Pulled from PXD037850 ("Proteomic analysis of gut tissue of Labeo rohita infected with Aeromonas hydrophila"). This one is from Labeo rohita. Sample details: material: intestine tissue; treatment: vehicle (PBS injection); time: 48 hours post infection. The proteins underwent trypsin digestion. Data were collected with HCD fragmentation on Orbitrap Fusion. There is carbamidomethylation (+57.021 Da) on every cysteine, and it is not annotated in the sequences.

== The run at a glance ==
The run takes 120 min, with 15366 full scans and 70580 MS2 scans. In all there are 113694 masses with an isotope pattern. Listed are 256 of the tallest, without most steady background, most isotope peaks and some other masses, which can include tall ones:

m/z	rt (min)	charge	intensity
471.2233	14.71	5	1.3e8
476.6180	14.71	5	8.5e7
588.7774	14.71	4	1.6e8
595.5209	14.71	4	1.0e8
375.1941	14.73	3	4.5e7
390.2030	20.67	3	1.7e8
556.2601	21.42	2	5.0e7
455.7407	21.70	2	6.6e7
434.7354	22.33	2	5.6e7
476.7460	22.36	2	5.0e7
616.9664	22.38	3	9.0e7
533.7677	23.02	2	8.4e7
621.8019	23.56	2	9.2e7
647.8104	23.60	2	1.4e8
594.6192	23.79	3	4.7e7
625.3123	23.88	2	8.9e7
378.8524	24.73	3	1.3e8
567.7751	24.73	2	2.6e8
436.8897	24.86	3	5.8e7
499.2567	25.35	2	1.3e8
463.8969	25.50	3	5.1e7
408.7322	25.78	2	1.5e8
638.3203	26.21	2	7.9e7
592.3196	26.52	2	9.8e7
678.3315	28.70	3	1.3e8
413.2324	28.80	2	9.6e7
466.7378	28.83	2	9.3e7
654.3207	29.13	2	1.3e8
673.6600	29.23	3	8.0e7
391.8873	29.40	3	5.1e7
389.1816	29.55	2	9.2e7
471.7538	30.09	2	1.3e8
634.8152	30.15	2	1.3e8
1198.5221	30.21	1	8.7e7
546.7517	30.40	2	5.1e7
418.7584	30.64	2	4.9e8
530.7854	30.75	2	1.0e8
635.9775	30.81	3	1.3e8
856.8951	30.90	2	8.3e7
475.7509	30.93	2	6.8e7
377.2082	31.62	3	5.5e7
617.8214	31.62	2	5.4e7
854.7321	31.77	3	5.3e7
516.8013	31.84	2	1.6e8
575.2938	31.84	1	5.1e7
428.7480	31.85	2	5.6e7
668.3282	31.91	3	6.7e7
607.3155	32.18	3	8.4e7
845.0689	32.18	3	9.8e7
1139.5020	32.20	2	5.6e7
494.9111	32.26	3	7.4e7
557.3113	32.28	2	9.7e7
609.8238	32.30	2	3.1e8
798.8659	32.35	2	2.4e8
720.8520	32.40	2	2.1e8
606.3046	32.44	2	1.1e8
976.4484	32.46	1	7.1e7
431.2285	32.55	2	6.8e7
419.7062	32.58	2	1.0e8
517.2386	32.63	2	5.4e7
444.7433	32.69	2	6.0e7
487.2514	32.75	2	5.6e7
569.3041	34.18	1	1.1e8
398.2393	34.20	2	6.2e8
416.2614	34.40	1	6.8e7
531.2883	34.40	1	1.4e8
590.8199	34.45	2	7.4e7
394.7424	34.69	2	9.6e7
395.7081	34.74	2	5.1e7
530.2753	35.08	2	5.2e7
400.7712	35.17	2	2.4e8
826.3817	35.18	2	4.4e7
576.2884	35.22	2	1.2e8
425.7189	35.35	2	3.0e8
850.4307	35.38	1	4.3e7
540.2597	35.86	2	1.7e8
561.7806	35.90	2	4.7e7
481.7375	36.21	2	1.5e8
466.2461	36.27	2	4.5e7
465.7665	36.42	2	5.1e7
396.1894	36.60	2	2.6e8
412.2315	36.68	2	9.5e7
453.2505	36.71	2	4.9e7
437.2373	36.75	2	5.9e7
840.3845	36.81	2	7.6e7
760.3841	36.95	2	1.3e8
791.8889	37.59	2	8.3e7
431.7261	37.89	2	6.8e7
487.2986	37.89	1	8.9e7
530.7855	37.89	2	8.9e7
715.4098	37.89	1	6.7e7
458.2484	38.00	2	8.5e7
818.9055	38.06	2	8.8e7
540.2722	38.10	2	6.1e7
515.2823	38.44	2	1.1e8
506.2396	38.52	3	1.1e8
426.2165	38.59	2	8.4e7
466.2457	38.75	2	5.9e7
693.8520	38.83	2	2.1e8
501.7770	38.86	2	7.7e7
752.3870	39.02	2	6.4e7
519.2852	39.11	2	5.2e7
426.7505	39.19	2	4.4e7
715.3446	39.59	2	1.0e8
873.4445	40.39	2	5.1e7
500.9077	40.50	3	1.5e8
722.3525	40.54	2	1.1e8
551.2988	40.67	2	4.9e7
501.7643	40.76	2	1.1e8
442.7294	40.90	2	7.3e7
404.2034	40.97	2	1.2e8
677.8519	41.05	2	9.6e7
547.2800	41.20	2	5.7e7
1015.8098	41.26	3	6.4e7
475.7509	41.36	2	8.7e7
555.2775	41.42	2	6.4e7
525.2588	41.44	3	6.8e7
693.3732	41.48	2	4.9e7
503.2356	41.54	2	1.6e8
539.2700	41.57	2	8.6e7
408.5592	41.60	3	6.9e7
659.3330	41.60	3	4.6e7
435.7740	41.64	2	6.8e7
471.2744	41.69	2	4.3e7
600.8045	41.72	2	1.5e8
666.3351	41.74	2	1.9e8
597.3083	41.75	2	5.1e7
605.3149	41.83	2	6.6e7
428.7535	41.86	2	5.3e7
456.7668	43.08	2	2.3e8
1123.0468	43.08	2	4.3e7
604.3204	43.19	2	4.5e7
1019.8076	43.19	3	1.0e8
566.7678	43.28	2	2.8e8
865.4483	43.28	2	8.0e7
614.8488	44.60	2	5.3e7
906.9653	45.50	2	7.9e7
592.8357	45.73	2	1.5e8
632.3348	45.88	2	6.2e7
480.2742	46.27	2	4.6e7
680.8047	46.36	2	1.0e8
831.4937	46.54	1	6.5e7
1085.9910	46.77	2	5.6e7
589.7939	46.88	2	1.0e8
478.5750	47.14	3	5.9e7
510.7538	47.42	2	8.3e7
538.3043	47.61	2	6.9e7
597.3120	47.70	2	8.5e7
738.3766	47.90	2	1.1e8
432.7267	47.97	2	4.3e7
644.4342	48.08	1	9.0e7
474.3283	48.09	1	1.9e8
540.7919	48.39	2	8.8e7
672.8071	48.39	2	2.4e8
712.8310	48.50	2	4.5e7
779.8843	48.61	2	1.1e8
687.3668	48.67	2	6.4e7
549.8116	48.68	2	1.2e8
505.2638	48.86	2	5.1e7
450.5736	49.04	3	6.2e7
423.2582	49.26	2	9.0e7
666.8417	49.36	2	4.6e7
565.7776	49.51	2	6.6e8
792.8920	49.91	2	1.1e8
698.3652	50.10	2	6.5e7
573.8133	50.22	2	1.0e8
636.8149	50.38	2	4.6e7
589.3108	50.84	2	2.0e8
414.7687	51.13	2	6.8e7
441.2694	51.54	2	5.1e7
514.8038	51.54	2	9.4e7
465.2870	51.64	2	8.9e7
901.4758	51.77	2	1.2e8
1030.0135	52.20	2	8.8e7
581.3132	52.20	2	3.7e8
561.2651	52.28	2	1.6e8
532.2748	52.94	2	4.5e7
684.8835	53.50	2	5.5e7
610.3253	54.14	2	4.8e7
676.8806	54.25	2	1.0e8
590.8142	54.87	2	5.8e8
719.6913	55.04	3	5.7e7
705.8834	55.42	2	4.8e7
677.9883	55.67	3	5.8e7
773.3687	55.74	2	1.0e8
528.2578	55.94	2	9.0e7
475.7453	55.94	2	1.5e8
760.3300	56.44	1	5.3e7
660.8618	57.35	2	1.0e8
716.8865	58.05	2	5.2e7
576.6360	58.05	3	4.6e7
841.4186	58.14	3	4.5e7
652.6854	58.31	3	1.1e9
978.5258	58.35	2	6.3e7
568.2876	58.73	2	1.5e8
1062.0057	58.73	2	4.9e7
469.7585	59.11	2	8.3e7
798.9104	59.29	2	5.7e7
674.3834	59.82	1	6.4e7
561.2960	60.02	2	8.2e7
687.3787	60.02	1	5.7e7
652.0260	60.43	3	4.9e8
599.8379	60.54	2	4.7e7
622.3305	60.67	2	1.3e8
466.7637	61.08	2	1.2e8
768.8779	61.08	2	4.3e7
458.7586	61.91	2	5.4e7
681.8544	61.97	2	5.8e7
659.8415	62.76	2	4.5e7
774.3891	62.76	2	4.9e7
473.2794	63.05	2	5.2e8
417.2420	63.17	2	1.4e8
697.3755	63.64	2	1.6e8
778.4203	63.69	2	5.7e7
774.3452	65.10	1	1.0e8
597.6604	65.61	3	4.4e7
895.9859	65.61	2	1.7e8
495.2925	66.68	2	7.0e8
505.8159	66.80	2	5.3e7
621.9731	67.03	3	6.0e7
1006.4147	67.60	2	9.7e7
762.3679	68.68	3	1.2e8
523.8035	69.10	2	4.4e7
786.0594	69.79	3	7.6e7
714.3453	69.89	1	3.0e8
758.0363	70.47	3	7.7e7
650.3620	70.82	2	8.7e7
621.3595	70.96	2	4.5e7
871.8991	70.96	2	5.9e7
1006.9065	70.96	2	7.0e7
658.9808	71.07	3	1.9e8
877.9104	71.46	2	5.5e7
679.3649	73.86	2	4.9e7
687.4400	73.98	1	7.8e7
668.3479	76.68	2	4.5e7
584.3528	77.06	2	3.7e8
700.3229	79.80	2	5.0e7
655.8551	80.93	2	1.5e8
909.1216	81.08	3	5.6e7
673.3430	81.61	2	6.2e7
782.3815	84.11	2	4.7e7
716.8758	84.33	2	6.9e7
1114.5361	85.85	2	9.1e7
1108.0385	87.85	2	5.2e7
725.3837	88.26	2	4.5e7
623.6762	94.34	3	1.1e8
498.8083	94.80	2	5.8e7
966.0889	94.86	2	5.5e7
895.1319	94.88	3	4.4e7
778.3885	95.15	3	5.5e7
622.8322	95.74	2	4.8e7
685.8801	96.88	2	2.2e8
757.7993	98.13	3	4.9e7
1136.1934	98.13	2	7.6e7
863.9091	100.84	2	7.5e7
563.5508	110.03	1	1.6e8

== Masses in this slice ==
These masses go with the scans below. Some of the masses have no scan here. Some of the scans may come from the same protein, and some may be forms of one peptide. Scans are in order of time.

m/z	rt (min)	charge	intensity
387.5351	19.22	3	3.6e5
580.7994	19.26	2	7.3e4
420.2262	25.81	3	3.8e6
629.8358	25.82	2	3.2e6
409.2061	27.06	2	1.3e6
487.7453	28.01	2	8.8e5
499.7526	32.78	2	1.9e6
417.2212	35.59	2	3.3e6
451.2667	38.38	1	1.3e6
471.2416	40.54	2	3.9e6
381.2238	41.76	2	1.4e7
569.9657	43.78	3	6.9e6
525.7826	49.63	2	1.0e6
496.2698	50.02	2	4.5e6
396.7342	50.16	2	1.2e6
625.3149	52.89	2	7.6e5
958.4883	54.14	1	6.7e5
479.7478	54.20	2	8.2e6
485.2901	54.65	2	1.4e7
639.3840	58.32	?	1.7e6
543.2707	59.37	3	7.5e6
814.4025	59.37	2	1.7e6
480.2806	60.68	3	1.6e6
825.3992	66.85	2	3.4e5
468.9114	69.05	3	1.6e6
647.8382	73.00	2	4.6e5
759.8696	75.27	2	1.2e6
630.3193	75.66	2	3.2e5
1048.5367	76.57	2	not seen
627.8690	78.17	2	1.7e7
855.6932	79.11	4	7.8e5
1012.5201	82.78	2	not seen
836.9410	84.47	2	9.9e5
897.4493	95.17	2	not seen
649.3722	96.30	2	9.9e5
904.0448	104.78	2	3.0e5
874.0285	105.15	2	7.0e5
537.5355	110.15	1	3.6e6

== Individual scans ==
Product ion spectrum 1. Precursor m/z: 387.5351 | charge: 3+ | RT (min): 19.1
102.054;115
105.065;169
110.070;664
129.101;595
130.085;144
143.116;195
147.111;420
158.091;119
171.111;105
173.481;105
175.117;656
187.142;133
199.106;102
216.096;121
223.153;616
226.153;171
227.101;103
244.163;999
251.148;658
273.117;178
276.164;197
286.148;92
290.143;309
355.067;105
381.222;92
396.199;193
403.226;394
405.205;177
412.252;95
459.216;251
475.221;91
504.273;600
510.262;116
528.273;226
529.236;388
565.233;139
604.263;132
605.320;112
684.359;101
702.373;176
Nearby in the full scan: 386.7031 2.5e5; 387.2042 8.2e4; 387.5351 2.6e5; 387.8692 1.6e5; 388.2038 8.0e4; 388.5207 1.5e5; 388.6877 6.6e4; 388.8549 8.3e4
Proposed sequence: SQKDPTTIDR, 0.99
From: Protein S100 (H4Q32_006418, A0ABQ8LQZ5)
Marked peaks: 158.091 y1-NH3, 175.117 y1, 216.096 b2, 273.117 y2-NH3, 290.143 y2, 403.226 y3, 459.216 b4, 504.273 y4, 528.273 y9-H2O(2+), 605.320 y5, 684.359 y6-H2O, 702.373 y6

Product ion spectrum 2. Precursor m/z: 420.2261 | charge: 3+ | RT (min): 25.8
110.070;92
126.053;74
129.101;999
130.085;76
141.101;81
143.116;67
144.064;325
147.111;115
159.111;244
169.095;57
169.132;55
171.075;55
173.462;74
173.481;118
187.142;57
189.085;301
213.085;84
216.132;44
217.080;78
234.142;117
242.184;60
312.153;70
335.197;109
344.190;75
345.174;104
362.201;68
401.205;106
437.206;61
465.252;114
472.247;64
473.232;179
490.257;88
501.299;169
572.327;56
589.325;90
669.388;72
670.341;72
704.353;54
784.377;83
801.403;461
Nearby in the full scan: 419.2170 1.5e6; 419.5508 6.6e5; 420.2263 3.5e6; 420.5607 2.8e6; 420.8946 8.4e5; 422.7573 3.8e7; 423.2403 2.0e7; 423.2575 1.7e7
Proposed sequence: DTIKPDVQQSK, 0.99
From: thioredoxin-dependent peroxiredoxin (ROHU_009291, A0A498M0B1)
Marked peaks: 129.101 y1-H2O, 130.085 y1-NH3, 147.111 y1, 189.085 a2, 213.085 int. PD, 216.132 y2-H2O, 217.080 b2, 234.142 y2, 242.184 int. IK, 312.153 b3-H2O, 344.190 y3-H2O, 345.174 y3-NH3, 362.201 y3, 401.205 y7(2+), 465.252 y8(2+), 472.247 y4-H2O, 473.232 y4-NH3, 490.257 y4, 589.325 y5, 704.353 y6, 784.377 y7-NH3, 801.403 y7

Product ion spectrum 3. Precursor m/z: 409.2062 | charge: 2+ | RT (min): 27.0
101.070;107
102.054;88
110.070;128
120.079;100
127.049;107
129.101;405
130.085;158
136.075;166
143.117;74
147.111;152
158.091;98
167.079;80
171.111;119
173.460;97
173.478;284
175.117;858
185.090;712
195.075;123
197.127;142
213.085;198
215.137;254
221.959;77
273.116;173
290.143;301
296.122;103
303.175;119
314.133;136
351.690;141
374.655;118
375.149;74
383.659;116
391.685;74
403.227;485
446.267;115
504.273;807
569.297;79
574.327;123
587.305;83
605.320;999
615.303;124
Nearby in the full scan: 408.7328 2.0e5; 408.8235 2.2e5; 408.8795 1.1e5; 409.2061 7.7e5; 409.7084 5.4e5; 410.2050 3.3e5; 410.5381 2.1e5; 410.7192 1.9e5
Against scan 1, this peptide measures about 343.19 Da lighter. Shared peaks include that scan's y1, y2, y3, y4 and y5.
Proposed sequence: DPTTIDR, 0.99
From: Protein S100 (H4Q32_006418, A0ABQ8LQZ5)
Marked peaks: 158.091 y1-NH3, 175.117 y1, 185.090 a2, 195.075 b2-H2O, 197.127 int. TI-H2O, 213.085 b2, 215.137 int. TI, 273.116 y2-NH3, 290.143 y2, 296.122 b3-H2O, 314.133 b3, 351.690 y6(2+), 403.227 y3, 504.273 y4, 587.305 y5-H2O, 605.320 y5

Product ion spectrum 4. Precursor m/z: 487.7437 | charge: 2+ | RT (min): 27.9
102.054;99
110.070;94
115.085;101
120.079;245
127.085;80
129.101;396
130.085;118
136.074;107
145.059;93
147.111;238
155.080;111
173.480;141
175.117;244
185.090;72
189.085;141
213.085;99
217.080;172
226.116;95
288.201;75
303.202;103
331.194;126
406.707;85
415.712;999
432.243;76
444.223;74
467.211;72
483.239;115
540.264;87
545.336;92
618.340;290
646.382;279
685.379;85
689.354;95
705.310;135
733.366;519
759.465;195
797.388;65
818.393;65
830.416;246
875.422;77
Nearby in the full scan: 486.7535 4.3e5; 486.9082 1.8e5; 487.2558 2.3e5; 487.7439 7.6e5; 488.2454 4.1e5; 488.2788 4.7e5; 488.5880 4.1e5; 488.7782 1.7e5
Proposed sequence: SGPDSVEGVK, 0.99
From: Protein phosphatase 1B (H4Q32_016520, A0ABQ8M6C1)
Marked peaks: 102.054 immonium E, 127.085 int. GP-CO, 129.101 y1-H2O, 130.085 y1-NH3, 145.059 b2, 147.111 y1, 155.080 int. GP, 185.090 int. PD-CO, 213.085 int. PD, 303.202 y3, 406.707 y8-H2O(2+), 415.712 y8(2+), 432.243 y4, 444.223 y9(2+), 618.340 y6, 733.366 y7, 830.416 y8

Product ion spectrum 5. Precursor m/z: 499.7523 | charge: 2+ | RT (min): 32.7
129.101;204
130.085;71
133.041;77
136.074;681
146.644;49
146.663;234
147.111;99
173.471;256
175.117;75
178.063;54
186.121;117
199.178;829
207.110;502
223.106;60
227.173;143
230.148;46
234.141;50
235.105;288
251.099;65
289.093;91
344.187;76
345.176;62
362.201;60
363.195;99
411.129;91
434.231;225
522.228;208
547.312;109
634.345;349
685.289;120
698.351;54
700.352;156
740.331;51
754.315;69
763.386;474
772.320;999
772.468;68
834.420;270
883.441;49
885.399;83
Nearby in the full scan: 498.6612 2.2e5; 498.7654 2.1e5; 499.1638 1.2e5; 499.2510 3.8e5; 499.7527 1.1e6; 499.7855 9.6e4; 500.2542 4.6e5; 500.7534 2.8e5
Proposed sequence: LISYCQSK, 0.99
From: Aldose reductase-like protein (ROHU_026557, A0A498MBT3)
Marked peaks: 129.101 y1-H2O, 130.085 y1-NH3, 133.041 immonium C(cam), 136.074 immonium Y, 147.111 y1, 199.178 a2, 223.106 int. SY-CO, 227.173 b2, 234.141 y2, 251.099 int. SY, 289.093 int. CQ, 344.187 y3-H2O, 345.176 y3-NH3, 362.201 y3, 411.129 int. SYC, 522.228 y4, 685.289 y5, 754.315 y6-H2O, 772.320 y6, 885.399 y7

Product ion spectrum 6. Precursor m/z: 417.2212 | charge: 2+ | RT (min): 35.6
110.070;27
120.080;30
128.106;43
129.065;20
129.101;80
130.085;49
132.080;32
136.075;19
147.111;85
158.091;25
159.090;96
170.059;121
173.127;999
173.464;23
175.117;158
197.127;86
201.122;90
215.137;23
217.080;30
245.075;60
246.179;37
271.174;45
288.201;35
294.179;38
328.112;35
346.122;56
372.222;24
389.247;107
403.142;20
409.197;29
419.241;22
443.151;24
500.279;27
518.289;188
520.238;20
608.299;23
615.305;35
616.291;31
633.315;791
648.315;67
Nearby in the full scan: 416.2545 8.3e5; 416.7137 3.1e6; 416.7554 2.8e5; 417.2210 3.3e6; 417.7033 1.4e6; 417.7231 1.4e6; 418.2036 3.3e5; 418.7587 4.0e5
Proposed sequence: SIDETLR, 0.95
From: thioredoxin-dependent peroxiredoxin (ROHU_009291, A0A498M0B1)
Marked peaks: 158.091 y1-NH3, 173.127 a2, 175.117 y1, 197.127 int. TL-H2O, 201.122 b2, 215.137 int. TL, 217.080 int. DE-CO, 245.075 int. DE, 271.174 y2-NH3, 288.201 y2, 328.112 int. DET-H2O, 346.122 int. DET, 372.222 y3-NH3, 389.247 y3, 500.279 y4-H2O, 518.289 y4, 615.305 y5-H2O, 616.291 y5-NH3, 633.315 y5

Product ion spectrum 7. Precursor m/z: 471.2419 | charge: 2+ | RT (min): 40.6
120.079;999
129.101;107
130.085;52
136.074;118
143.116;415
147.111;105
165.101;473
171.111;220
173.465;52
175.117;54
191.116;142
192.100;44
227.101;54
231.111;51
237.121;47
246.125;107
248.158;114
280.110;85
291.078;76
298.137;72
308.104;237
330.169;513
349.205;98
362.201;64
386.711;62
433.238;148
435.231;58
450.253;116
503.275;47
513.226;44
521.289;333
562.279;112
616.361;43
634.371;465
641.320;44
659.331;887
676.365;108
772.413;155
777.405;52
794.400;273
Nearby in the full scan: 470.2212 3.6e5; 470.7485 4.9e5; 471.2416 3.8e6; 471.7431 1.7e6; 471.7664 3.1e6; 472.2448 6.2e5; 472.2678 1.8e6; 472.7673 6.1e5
Proposed sequence: FCIATTTK, 0.99
From: Large ribosomal subunit protein eL6 (ROHU_016959, A0A498NHY4)
Marked peaks: 120.079 immonium F, 129.101 y1-H2O, 130.085 y1-NH3, 147.111 y1, 248.158 y2, 280.110 a2, 308.104 b2, 349.205 y3, 450.253 y4, 503.275 y5-H2O, 521.289 y5, 616.361 y6-H2O, 634.371 y6, 794.400 y7
Looks chimeric with: GILPEASQK, charge 2, m/z 471.77; its peaks: 171.111 b2, 362.201 y3, 433.238 y4, 562.279 y5, 659.331 y6, 772.413 y7

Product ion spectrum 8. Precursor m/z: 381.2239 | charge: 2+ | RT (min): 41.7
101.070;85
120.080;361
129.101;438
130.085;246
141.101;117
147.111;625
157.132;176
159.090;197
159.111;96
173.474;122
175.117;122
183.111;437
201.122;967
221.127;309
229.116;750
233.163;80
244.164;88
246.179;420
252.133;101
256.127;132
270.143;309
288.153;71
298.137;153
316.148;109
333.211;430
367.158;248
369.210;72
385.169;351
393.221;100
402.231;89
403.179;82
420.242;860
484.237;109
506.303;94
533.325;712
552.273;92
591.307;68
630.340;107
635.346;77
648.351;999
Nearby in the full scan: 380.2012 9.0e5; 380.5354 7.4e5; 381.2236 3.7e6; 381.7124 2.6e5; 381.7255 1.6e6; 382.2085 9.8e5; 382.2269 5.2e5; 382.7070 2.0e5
Proposed sequence: LDISSVK, 0.90; else LDLSSVK, 0.05
From: Large ribosomal subunit protein eL6 (ROHU_016959, A0A498NHY4)
Marked peaks for the first candidate: 129.101 y1-H2O, 130.085 y1-NH3, 147.111 y1, 201.122 a2, 229.116 b2, 246.179 y2, 270.143 int. ISS-H2O, 288.153 int. ISS, 298.137 int. DIS-H2O, 316.148 int. DIS, 333.211 y3, 402.231 y4-H2O, 403.179 int. DISS, 420.242 y4, 533.325 y5, 630.340 y6-H2O, 648.351 y6

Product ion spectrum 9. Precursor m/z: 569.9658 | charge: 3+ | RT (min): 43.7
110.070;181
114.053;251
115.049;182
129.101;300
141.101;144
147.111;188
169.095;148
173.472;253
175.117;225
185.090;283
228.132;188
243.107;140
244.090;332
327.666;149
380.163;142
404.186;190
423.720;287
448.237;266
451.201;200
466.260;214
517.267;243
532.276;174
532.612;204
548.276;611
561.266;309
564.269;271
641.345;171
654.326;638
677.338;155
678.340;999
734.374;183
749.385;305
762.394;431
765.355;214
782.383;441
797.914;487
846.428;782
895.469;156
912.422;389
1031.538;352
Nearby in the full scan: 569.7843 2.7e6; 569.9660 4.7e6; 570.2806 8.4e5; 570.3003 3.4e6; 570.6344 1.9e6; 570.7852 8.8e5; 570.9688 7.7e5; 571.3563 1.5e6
Proposed sequence: (ac)-AAGNAHIGKPAPDFTAK, 0.99
From: thioredoxin-dependent peroxiredoxin (ROHU_009291, A0A498M0B1)
Marked peaks: 110.070 immonium H, 114.053 b1, 129.101 y1-H2O, 141.101 int. PA-CO, 147.111 y1, 169.095 int. PA, 185.090 b2, 243.107 int. AGN, 380.163 int. GNAH, 423.720 y8(2+), 466.260 y4, 532.276 y16(3+), 532.612 y16(3+) 13C, 641.345 y12(2+), 677.338 b7, 678.340 y6, 749.385 y7, 762.394 y15(2+), 797.914 y16(2+), 846.428 y8, 1031.538 y10

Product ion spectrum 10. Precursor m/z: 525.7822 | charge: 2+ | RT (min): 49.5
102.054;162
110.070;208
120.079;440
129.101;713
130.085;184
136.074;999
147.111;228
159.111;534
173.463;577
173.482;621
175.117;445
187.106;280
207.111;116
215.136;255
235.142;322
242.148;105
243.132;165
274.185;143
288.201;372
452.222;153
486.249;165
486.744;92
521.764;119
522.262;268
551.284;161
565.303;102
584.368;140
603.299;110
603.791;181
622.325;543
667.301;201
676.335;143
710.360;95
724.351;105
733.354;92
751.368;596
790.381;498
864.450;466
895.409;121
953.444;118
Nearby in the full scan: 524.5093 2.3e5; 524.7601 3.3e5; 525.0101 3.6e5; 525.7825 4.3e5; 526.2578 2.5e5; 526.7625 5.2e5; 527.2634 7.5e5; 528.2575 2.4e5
Proposed sequence: SVIEAVYNR, 0.99
From: Protein phosphatase 1B (H4Q32_016520, A0ABQ8M6C1)
Marked peaks: 102.054 immonium E, 136.074 immonium Y, 159.111 a2, 175.117 y1, 187.106 b2, 452.222 y3, 551.284 y4, 622.325 y5, 733.354 y6-H2O, 751.368 y6, 864.450 y7

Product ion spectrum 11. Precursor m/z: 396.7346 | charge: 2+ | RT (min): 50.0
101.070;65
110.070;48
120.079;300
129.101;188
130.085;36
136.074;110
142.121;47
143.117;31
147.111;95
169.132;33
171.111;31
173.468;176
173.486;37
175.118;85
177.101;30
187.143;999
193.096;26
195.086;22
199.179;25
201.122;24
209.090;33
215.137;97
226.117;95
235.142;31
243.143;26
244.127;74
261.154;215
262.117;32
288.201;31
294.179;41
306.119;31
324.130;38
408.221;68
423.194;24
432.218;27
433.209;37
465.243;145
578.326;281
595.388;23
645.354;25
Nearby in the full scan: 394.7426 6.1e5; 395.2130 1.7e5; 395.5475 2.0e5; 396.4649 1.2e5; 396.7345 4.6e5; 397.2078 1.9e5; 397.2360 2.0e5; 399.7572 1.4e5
Proposed sequence: TILGFNK, 0.99
From: Aldose reductase-like protein (ROHU_026557, A0A498MBT3)
Marked peaks: 120.079 immonium F, 129.101 y1-H2O, 130.085 y1-NH3, 143.117 int. LG-CO, 147.111 y1, 171.111 int. LG, 187.143 a2, 215.137 b2, 243.143 y2-H2O, 244.127 y2-NH3, 261.154 y2, 262.117 int. FN, 408.221 y3, 432.218 int. LGFN, 465.243 y4, 578.326 y5

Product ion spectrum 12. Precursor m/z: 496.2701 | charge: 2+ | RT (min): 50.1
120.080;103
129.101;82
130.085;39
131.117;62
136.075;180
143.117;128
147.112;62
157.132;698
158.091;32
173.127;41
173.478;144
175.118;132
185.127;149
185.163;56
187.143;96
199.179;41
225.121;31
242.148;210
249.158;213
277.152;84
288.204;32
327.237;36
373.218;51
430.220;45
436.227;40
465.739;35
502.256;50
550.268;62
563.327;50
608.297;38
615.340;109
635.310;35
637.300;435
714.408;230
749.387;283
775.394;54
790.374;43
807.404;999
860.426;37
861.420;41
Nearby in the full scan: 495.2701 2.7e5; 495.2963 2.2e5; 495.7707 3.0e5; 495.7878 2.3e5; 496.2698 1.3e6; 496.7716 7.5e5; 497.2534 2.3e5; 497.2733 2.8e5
Proposed sequence: AIGISNFNR, 0.99
From: Aldose reductase-like protein (ROHU_026557, A0A498MBT3)
Marked peaks: 120.080 immonium F, 157.132 a2, 158.091 y1-NH3, 175.118 y1, 185.127 b2, 242.148 b3, 436.227 y3, 550.268 y4, 637.300 y5, 790.374 y7-NH3, 807.404 y7

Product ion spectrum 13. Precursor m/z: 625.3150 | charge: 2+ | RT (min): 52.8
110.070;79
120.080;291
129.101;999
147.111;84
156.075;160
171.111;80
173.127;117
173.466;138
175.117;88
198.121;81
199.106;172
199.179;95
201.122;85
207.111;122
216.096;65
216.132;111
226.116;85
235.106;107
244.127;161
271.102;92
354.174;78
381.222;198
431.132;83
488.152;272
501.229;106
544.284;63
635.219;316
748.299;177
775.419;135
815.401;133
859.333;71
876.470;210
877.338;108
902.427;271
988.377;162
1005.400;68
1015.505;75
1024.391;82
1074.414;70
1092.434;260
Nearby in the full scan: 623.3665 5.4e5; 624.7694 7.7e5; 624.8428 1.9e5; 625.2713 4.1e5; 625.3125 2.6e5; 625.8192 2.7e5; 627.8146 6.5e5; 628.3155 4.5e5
Proposed sequence: FSLSN(deam)GVYPHK, 0.90
From: Large ribosomal subunit protein eL6 (ROHU_016959, A0A498NHY4)
Marked peaks: 110.070 immonium H, 120.080 immonium F, 129.101 y1-H2O, 147.111 y1, 207.111 a2, 235.106 b2, 381.222 y3, 544.284 y4, 815.401 y7, 902.427 y8, 1015.505 y9

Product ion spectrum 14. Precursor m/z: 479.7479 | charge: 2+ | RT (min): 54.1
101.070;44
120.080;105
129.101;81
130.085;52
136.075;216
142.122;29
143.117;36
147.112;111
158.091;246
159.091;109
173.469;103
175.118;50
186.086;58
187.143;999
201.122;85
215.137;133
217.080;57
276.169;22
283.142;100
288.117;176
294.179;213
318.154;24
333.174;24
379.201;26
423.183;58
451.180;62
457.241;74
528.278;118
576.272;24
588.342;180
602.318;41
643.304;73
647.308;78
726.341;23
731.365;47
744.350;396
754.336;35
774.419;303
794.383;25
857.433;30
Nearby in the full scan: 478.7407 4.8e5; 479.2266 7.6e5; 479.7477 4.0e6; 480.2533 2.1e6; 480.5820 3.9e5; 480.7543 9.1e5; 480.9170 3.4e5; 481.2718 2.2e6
Proposed sequence: TLTDAYFK, 0.99
From: Large ribosomal subunit protein eL6 (ROHU_016959, A0A498NHY4)
Marked peaks: 120.080 immonium F, 129.101 y1-H2O, 130.085 y1-NH3, 136.075 immonium Y, 147.112 y1, 187.143 a2, 215.137 b2, 217.080 int. TD, 276.169 y2-H2O, 288.117 int. TDA, 294.179 y2, 451.180 int. TDAY, 457.241 y3, 528.278 y4, 643.304 y5, 726.341 y6-H2O, 744.350 y6, 857.433 y7

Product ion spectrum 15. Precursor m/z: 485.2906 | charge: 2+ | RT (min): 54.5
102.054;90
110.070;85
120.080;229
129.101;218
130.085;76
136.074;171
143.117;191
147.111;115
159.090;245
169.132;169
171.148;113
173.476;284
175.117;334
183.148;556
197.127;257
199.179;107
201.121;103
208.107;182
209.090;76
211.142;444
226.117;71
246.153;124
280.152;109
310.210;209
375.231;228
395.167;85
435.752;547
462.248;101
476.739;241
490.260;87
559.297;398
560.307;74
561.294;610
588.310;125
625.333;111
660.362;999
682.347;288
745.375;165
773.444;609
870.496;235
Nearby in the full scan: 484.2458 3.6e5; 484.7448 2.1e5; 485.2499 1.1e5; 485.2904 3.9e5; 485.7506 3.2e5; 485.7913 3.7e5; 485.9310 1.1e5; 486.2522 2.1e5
Proposed sequence: VPLVADSLR, 0.99
From: thioredoxin-dependent peroxiredoxin (ROHU_009291, A0A498M0B1)
Marked peaks: 169.132 a2, 175.117 y1, 183.148 int. PL-CO, 197.127 b2, 201.121 int. SL, 211.142 int. PL, 310.210 b3, 375.231 y3, 435.752 y8(2+), 490.260 y4, 561.294 y5, 660.362 y6, 773.444 y7, 870.496 y8

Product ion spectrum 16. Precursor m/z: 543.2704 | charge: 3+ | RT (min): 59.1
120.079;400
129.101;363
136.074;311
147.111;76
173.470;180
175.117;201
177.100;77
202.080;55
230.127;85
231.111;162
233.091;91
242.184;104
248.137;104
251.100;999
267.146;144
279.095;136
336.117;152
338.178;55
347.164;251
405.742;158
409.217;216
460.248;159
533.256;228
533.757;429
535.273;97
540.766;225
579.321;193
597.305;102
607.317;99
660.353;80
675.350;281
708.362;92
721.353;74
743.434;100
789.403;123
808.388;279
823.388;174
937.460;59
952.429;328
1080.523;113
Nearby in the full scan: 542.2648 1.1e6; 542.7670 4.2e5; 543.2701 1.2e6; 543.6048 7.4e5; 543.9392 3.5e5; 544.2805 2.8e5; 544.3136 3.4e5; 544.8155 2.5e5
Proposed sequence: DYGVLKEDEGIAYR, 0.99
From: thioredoxin-dependent peroxiredoxin (ROHU_009291, A0A498M0B1)
Marked peaks: 136.074 immonium Y, 175.117 y1, 242.184 int. LK, 251.100 a2, 279.095 b2, 336.117 b3, 338.178 y2, 409.217 y3, 540.766 y9(2+), 579.321 y5, 597.305 y10(2+), 675.350 y12(2+), 708.362 y6, 823.388 y7, 952.429 y8, 1080.523 y9
Looks chimeric with: QFSNFLGDR, charge 2, m/z 542.26; its peaks: 347.164 y3, 460.248 y4, 607.317 y5, 721.353 y6, 808.388 y7

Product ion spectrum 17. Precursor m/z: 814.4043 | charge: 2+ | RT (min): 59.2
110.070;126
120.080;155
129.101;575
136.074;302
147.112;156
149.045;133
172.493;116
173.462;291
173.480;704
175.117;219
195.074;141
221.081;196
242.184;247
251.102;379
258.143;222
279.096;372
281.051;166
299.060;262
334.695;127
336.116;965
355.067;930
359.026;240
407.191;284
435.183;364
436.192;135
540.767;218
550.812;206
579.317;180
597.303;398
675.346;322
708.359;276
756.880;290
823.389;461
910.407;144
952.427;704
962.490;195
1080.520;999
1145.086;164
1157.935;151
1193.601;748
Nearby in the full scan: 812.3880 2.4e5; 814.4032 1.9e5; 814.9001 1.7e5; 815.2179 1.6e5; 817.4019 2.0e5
The same neutral mass as scan 16, at another charge and at about the same time. The peaks in common include that scan's y5, y6, y7, y8, y9, y9(2+), y10(2+) and y12(2+).
Proposed sequence: DYGVLKEDEGIAYR, 0.99
From: thioredoxin-dependent peroxiredoxin (ROHU_009291, A0A498M0B1)
Marked peaks: 136.074 immonium Y, 175.117 y1, 242.184 int. LK, 251.102 a2, 258.143 int. KE, 279.096 b2, 336.116 b3, 407.191 a4, 435.183 b4, 540.767 y9(2+), 579.317 y5, 597.303 y10(2+), 675.346 y12(2+), 708.359 y6, 756.880 y13(2+), 823.389 y7, 952.427 y8, 1080.520 y9, 1193.601 y10

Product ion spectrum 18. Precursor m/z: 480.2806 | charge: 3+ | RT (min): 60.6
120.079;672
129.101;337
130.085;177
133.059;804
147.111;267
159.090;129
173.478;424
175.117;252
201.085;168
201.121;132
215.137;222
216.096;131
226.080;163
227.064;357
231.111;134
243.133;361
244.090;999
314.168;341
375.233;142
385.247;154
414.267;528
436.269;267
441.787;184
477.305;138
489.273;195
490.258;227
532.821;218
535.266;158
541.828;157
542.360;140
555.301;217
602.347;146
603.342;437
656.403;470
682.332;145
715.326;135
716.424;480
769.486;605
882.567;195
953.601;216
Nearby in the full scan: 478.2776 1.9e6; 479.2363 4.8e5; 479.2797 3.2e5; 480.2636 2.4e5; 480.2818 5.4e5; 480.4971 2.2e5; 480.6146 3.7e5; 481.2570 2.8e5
Proposed sequence: DQIEAILNKPGLK, 0.99
From: Aldose reductase-like protein (ROHU_026557, A0A498MBT3)
Marked peaks: 129.101 y1-H2O, 130.085 y1-NH3, 147.111 y1, 201.085 int. EA, 215.137 int. IE-CO, 216.096 a2, 226.080 b2-H2O, 227.064 b2-NH3, 243.133 int. IE, 244.090 b2, 314.168 int. IEA, 385.247 y7(2+), 414.267 y4, 441.787 y8(2+), 477.305 y9(2+), 532.821 y10-H2O(2+), 541.828 y10(2+), 542.360 y5, 656.403 y6, 769.486 y7, 882.567 y8, 953.601 y9

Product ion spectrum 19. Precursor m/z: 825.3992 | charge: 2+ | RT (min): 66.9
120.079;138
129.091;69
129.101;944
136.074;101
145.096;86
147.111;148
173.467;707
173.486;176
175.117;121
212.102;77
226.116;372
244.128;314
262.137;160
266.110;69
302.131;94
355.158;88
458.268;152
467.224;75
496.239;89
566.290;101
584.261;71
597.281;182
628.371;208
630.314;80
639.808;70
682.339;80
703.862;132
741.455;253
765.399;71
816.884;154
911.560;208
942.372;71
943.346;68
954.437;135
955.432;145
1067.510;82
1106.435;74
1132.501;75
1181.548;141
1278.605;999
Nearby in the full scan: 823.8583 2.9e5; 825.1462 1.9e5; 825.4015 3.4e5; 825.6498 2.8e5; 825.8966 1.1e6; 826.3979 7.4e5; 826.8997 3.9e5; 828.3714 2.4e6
Proposed sequence: no reliable match

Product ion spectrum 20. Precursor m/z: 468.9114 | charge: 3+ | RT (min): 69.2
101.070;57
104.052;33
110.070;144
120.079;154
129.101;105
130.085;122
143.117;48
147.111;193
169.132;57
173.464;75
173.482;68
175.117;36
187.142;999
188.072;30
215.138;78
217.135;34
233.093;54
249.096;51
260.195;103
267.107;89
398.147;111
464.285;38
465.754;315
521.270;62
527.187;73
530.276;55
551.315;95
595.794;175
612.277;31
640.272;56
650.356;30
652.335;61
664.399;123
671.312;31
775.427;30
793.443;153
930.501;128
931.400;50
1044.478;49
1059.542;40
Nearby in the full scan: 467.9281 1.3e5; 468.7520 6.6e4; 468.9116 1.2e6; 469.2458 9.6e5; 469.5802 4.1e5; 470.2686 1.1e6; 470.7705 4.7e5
Proposed sequence: TLMEHELSGFLK, 0.99
From: Protein S100 (H4Q32_006418, A0ABQ8LQZ5)
Marked peaks: 104.052 immonium M, 110.070 immonium H, 120.079 immonium F, 129.101 y1-H2O, 130.085 y1-NH3, 147.111 y1, 187.142 a2, 215.138 b2, 249.096 int. EH-H2O, 260.195 y2, 267.107 int. EH, 398.147 int. MEH, 464.285 y4, 465.754 y8(2+), 521.270 y9-H2O(2+), 527.187 int. MEHE, 530.276 y9(2+), 551.315 y5, 595.794 y10(2+), 612.277 b5, 652.335 y11(2+), 664.399 y6, 775.427 y7-H2O, 793.443 y7, 930.501 y8, 1059.542 y9

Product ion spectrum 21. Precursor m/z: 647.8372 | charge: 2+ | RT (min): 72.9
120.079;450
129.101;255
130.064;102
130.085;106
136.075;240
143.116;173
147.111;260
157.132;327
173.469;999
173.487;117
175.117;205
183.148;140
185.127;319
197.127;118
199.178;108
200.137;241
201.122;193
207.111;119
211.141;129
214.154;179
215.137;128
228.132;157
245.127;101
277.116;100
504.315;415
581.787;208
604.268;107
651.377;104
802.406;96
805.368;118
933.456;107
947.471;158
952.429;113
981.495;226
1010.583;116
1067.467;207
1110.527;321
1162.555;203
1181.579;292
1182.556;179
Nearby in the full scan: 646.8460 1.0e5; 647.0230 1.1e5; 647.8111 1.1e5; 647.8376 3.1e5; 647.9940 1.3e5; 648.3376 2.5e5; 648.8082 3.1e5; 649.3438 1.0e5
Proposed sequence: IAEDSQFPFIK, 0.99
From: Vesicle-fusing ATPase (H4Q32_016564, A0ABQ8M6E4)
Marked peaks: 120.079 immonium F, 129.101 y1-H2O, 130.085 y1-NH3, 147.111 y1, 157.132 a2, 185.127 b2, 504.315 y4, 651.377 y5, 981.495 y8, 1110.527 y9, 1181.579 y10

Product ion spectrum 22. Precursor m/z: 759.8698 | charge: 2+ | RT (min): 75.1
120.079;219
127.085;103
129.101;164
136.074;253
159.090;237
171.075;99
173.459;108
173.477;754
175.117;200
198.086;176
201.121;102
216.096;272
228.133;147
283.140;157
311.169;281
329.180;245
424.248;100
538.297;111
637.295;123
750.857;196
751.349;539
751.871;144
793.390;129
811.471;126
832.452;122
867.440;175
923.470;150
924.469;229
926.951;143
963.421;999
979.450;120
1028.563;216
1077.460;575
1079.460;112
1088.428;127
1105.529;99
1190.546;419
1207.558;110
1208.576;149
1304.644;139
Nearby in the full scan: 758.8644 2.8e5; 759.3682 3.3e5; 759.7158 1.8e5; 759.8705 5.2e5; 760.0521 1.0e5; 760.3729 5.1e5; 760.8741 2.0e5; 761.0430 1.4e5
Proposed sequence: QSIINPDWNFER, 0.99
From: Vesicle-fusing ATPase (H4Q32_016564, A0ABQ8M6E4)
Marked peaks: 120.079 immonium F, 159.090 immonium W, 175.117 y1, 198.086 b2-H2O, 201.121 int. SI, 216.096 b2, 228.133 int. IN, 311.169 b3-H2O, 329.180 b3, 424.248 b4-H2O, 538.297 b5-H2O, 750.857 p-H2O(2+), 751.349 y5, 963.421 y7, 1077.460 y8, 1190.546 y9

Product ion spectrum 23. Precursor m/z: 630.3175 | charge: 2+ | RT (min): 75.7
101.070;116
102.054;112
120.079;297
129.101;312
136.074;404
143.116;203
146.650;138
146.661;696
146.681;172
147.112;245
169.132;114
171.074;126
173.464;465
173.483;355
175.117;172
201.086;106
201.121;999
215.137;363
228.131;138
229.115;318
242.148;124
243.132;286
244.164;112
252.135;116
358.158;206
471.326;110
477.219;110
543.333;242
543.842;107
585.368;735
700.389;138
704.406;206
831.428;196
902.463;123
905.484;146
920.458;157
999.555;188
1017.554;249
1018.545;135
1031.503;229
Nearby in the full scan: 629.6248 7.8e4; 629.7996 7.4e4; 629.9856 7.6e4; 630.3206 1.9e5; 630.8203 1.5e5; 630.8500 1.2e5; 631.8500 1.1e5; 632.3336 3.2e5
Proposed sequence: DIEAMDPSILR, 0.99
From: Vesicle-fusing ATPase (H4Q32_016564, A0ABQ8M6E4)
Marked peaks: 102.054 immonium E, 175.117 y1, 201.121 a2, 229.115 b2, 358.158 b3, 585.368 y5, 700.389 y6, 831.428 y7, 902.463 y8, 1031.503 y9

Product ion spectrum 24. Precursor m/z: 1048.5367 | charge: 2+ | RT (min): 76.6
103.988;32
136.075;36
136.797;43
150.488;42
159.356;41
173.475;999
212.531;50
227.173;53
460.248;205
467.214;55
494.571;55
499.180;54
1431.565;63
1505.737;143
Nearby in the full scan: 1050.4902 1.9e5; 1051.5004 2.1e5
Proposed sequence: LLYSNPDNTQYLTLPSTR, 0.60
From: Soluble lamin-associated protein of 75 kDa (H4Q32_019563, A0ABQ8LNE9), if the peptide is right
Marked peaks: 136.075 immonium Y, 227.173 b2, 460.248 y4, 1505.737 y13

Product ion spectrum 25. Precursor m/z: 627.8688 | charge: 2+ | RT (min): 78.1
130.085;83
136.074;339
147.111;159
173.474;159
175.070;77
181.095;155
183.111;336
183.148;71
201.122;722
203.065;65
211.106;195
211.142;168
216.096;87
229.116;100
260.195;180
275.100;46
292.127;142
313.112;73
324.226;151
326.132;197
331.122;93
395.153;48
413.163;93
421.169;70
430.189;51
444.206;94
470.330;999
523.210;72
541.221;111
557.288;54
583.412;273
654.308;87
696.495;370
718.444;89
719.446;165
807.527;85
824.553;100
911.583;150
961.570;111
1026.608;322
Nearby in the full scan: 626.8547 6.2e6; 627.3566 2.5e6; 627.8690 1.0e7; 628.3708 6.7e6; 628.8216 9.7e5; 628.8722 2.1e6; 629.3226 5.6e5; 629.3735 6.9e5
Proposed sequence: EVDSQLLPLIK, 0.99
From: Large ribosomal subunit protein eL6 (ROHU_016959, A0A498NHY4)
Marked peaks: 130.085 y1-NH3, 147.111 y1, 175.070 int. DS-CO, 183.148 int. LP-CO, 201.122 a2, 203.065 int. DS, 211.106 b2-H2O, 211.142 int. LP, 216.096 int. SQ, 229.116 b2, 260.195 y2, 313.112 int. DSQ-H2O, 324.226 int. LLP, 326.132 b3-H2O, 331.122 int. DSQ, 413.163 b4-H2O, 430.189 int. VDSQ, 444.206 int. DSQL, 470.330 y4, 541.221 b5-H2O, 583.412 y5, 654.308 b6-H2O, 696.495 y6, 807.527 y7-NH3, 824.553 y7, 911.583 y8, 1026.608 y9

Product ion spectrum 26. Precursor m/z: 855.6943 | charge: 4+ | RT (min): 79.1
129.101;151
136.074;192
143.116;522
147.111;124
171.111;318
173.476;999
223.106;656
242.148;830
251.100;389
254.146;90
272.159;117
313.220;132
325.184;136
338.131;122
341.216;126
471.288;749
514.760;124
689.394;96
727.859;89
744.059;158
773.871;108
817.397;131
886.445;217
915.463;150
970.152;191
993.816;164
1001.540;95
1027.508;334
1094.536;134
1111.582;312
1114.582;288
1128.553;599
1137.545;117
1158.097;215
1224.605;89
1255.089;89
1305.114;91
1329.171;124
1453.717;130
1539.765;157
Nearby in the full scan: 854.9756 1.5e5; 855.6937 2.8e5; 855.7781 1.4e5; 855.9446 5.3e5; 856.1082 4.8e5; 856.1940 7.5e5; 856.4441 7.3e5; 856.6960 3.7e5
Proposed sequence: GIAVTAYSPLGSPDRPWAKPEDPSLLDDPNIK, 0.90
From: Aldose reductase-like protein (ROHU_026557, A0A498MBT3)
Marked peaks: 129.101 y1-H2O, 136.074 immonium Y, 143.116 a2, 147.111 y1, 171.111 b2, 242.148 b3, 254.146 int. AVT-H2O, 272.159 int. AVT, 313.220 a4, 325.184 int. PNI, 341.216 b4, 471.288 y4, 886.445 y24(3+), 915.463 y25(3+), 1094.536 y19-H2O(2+), 1111.582 y10, 1329.171 y24(2+)

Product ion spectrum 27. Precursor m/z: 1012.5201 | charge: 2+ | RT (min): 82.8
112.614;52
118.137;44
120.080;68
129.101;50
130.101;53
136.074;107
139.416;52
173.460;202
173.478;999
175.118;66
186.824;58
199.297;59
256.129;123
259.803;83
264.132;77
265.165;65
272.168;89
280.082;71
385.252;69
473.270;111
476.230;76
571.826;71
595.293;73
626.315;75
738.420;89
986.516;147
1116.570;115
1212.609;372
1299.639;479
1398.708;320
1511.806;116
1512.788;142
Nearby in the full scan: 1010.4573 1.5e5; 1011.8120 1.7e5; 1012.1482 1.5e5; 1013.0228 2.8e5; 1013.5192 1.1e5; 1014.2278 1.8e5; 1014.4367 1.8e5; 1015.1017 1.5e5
Proposed sequence: GPTEQLVSPEPEVFEIPR, 0.99
From: Protein phosphatase 1B (H4Q32_016520, A0ABQ8M6C1)
Marked peaks: 120.080 immonium F, 175.118 y1, 256.129 b3, 272.168 y2, 385.252 y3, 626.315 b6, 986.516 y8, 1212.609 y10, 1299.639 y11, 1398.708 y12, 1511.806 y13

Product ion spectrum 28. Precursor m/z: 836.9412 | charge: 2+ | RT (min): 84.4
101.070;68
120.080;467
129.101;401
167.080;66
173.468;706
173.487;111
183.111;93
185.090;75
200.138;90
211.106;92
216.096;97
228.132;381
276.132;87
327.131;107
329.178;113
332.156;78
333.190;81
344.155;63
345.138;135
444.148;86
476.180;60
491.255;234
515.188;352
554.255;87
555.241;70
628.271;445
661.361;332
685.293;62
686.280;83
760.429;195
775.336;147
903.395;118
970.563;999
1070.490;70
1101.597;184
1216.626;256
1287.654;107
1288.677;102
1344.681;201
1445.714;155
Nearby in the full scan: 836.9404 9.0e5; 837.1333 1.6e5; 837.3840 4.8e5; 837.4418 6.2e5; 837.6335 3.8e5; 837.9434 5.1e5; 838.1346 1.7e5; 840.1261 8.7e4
Proposed sequence: LNTGADMPIVGLGTWK, 0.99
From: Aldose reductase-like protein (ROHU_026557, A0A498MBT3)
Marked peaks: 129.101 y1-H2O, 200.138 a2, 211.106 b2-NH3, 216.096 int. NT, 228.132 b2, 329.178 b3, 333.190 y2, 344.155 int. NTGA, 345.138 int. TGAD, 491.255 y4, 554.255 b6-H2O, 555.241 b6-NH3, 661.361 y6, 685.293 b7-H2O, 686.280 b7-NH3, 760.429 y7, 970.563 y9, 1101.597 y10, 1216.626 y11, 1287.654 y12, 1344.681 y13, 1445.714 y14

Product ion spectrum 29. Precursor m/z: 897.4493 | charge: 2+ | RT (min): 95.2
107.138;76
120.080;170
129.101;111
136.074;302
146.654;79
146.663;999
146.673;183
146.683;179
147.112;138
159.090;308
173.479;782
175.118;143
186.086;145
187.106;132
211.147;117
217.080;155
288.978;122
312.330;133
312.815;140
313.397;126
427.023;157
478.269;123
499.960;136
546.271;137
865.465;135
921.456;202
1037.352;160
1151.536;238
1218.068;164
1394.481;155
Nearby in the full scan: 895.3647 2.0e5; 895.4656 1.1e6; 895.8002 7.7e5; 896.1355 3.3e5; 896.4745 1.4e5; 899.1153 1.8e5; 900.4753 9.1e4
Proposed sequence: not identified

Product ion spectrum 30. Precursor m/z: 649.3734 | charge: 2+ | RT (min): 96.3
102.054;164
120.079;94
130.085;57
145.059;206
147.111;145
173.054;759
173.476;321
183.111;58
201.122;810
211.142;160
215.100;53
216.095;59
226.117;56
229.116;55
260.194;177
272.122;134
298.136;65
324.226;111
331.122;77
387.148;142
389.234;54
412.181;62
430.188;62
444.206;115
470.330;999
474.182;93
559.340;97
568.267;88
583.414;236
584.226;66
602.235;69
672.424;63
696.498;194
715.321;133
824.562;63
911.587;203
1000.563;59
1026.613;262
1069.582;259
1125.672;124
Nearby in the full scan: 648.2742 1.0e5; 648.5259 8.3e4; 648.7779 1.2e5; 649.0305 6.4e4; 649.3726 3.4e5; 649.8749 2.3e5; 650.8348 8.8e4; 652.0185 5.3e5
Against scan 25, this peptide measures about 43.01 Da heavier. Recurring here: scan 25's y1, y2, y4, y5, y6, y7, y8 and y9. Shifted by that mass: that scan's b2 to 272.122.
Proposed sequence: (carb)-EVDSQLLPLIK, 0.90
From: Large ribosomal subunit protein eL6 (ROHU_016959, A0A498NHY4)
Marked peaks: 102.054 immonium E, 130.085 y1-NH3, 145.059 a1, 147.111 y1, 173.054 b1, 211.142 int. LP, 215.100 int. VD, 216.095 int. SQ, 260.194 y2, 272.122 b2, 324.226 int. LLP, 331.122 int. DSQ, 387.148 b3, 430.188 int. VDSQ, 444.206 int. DSQL, 470.330 y4, 474.182 b4, 583.414 y5, 584.226 b5-H2O, 602.235 b5, 696.498 y6, 715.321 b6, 824.562 y7, 911.587 y8, 1026.613 y9, 1125.672 y10

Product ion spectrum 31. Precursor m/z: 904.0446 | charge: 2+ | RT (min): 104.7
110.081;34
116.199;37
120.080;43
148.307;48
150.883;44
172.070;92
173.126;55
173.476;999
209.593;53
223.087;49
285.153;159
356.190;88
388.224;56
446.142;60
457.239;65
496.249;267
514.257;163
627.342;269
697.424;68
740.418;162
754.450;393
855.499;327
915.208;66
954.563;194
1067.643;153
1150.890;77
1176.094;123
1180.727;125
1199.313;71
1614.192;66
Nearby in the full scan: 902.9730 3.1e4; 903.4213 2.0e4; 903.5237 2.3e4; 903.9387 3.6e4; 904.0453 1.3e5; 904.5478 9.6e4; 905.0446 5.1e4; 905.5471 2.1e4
Proposed sequence: (carb)-QLATGLLLVTGPLVVNR, 0.90
From: Large ribosomal subunit protein eL6 (ROHU_016959, A0A498NHY4)
Marked peaks: 172.070 b1, 285.153 b2, 356.190 b3, 388.224 y3, 457.239 b4, 496.249 b5-H2O, 514.257 b5, 627.342 b6, 697.424 y6, 740.418 b7, 754.450 y7, 855.499 y8, 954.563 y9, 1067.643 y10, 1180.727 y11

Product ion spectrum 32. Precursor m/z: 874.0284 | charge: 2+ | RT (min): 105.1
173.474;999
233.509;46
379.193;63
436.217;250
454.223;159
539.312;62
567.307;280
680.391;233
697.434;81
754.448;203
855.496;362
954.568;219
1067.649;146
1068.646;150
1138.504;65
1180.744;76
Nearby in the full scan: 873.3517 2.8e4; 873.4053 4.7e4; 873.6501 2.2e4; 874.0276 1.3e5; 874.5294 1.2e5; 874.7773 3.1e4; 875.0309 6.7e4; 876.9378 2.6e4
Compared with scan 31, the neutral mass is about 60.03 Da lighter. Recurring here: scan 31's y6, y7, y8, y9, y10 and y11. Shifted by that mass: that scan's b5 to 454.223, b6 to 567.307, b7 to 680.391.
Proposed sequence: (pyro)-QLATGLLLVTGPLVVNR, 0.90
From: Large ribosomal subunit protein eL6 (ROHU_016959, A0A498NHY4)
Marked peaks: 379.193 b4-H2O, 436.217 b5-H2O, 454.223 b5, 539.312 a6, 567.307 b6, 680.391 b7, 697.434 y6, 754.448 y7, 855.496 y8, 954.568 y9, 1067.649 y10, 1068.646 y10 13C, 1180.744 y11

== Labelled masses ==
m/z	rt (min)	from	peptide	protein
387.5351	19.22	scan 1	SQKDPTTIDR	Protein S100 (A0ABQ8LQZ5)
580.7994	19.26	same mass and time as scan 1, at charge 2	SQKDPTTIDR	Protein S100 (A0ABQ8LQZ5)
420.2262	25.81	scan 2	DTIKPDVQQSK	thioredoxin-dependent peroxiredoxin (A0A498M0B1)
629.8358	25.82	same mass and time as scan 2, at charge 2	DTIKPDVQQSK	thioredoxin-dependent peroxiredoxin (A0A498M0B1)
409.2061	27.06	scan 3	DPTTIDR	Protein S100 (A0ABQ8LQZ5)
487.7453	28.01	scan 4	SGPDSVEGVK	Protein phosphatase 1B (A0ABQ8M6C1)
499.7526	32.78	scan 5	LISYCQSK	Aldose reductase-like protein (A0A498MBT3)
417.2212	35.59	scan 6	SIDETLR	thioredoxin-dependent peroxiredoxin (A0A498M0B1)
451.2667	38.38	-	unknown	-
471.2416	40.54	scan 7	FCIATTTK	Large ribosomal subunit protein eL6 (A0A498NHY4)
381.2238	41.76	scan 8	LDISSVK	Large ribosomal subunit protein eL6 (A0A498NHY4)
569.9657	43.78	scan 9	(ac)-AAGNAHIGKPAPDFTAK	thioredoxin-dependent peroxiredoxin (A0A498M0B1)
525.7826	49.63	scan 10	SVIEAVYNR	Protein phosphatase 1B (A0ABQ8M6C1)
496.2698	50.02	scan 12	AIGISNFNR	Aldose reductase-like protein (A0A498MBT3)
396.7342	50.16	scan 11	TILGFNK	Aldose reductase-like protein (A0A498MBT3)
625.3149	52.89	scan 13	FSLSN(deam)GVYPHK	Large ribosomal subunit protein eL6 (A0A498NHY4)
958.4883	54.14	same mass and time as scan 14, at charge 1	TLTDAYFK	Large ribosomal subunit protein eL6 (A0A498NHY4)
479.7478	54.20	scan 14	TLTDAYFK	Large ribosomal subunit protein eL6 (A0A498NHY4)
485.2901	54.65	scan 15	VPLVADSLR	thioredoxin-dependent peroxiredoxin (A0A498M0B1)
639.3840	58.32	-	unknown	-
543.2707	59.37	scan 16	DYGVLKEDEGIAYR	thioredoxin-dependent peroxiredoxin (A0A498M0B1)
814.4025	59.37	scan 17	DYGVLKEDEGIAYR	thioredoxin-dependent peroxiredoxin (A0A498M0B1)
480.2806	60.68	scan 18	DQIEAILNKPGLK	Aldose reductase-like protein (A0A498MBT3)
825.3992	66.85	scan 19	unknown	-
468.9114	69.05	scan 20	TLMEHELSGFLK	Protein S100 (A0ABQ8LQZ5)
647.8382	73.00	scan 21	IAEDSQFPFIK	Vesicle-fusing ATPase (A0ABQ8M6E4)
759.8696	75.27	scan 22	QSIINPDWNFER	Vesicle-fusing ATPase (A0ABQ8M6E4)
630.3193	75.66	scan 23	DIEAMDPSILR	Vesicle-fusing ATPase (A0ABQ8M6E4)
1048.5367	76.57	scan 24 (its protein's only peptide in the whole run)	LLYSNPDNTQYLTLPSTR (uncertain)	Soluble lamin-associated protein of 75 kDa (A0ABQ8LNE9), if the peptide is right (rests on one peptide)
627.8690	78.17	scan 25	EVDSQLLPLIK	Large ribosomal subunit protein eL6 (A0A498NHY4)
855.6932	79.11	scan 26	GIAVTAYSPLGSPDRPWAKPEDPSLLDDPNIK	Aldose reductase-like protein (A0A498MBT3)
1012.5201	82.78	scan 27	GPTEQLVSPEPEVFEIPR	Protein phosphatase 1B (A0ABQ8M6C1)
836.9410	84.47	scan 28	LNTGADMPIVGLGTWK	Aldose reductase-like protein (A0A498MBT3)
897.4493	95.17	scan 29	unknown	-
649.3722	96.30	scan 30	(carb)-EVDSQLLPLIK	Large ribosomal subunit protein eL6 (A0A498NHY4)
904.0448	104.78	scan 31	(carb)-QLATGLLLVTGPLVVNR	Large ribosomal subunit protein eL6 (A0A498NHY4)
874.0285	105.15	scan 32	(pyro)-QLATGLLLVTGPLVVNR	Large ribosomal subunit protein eL6 (A0A498NHY4)
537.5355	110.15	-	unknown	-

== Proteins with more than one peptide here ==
- Scans 1, 3 and 20: 3 peptides of Protein S100 (H4Q32_006418, A0ABQ8LQZ5). These scans cover residues 36-57 of its 101 residues.
- Scans 2, 6, 9, 15, 16 and 17: 5 peptides of thioredoxin-dependent peroxiredoxin (ROHU_009291, A0A498M0B1). These scans cover residues 2-18, 102-110, 115-128, 152-158 and 182-192 of its 199 residues.
- Scans 4, 10 and 27: 3 peptides of Protein phosphatase 1B (H4Q32_016520, A0ABQ8M6C1). These scans cover residues 88-97, 208-225 and 356-364 of its 473 residues.
- Scans 5, 11, 12, 18, 26 and 28: 6 peptides of Aldose reductase-like protein (ROHU_026557, A0A498MBT3). These scans cover residues 7-22, 162-183, 221-260 and 285-291 of its 313 residues.
- Scans 7, 8, 13, 14, 25, 30, 31 and 32: 6 peptides of Large ribosomal subunit protein eL6 (ROHU_016959, A0A498NHY4). These scans cover residues 528-544, 554-568, 572-579, 613-623 and 636-646 of its 649 residues.
- Scans 21, 22 and 23: 3 peptides of Vesicle-fusing ATPase (H4Q32_016564, A0ABQ8M6E4). These scans cover residues 1073-1083, 1128-1139 and 1514-1524 of its 1805 residues.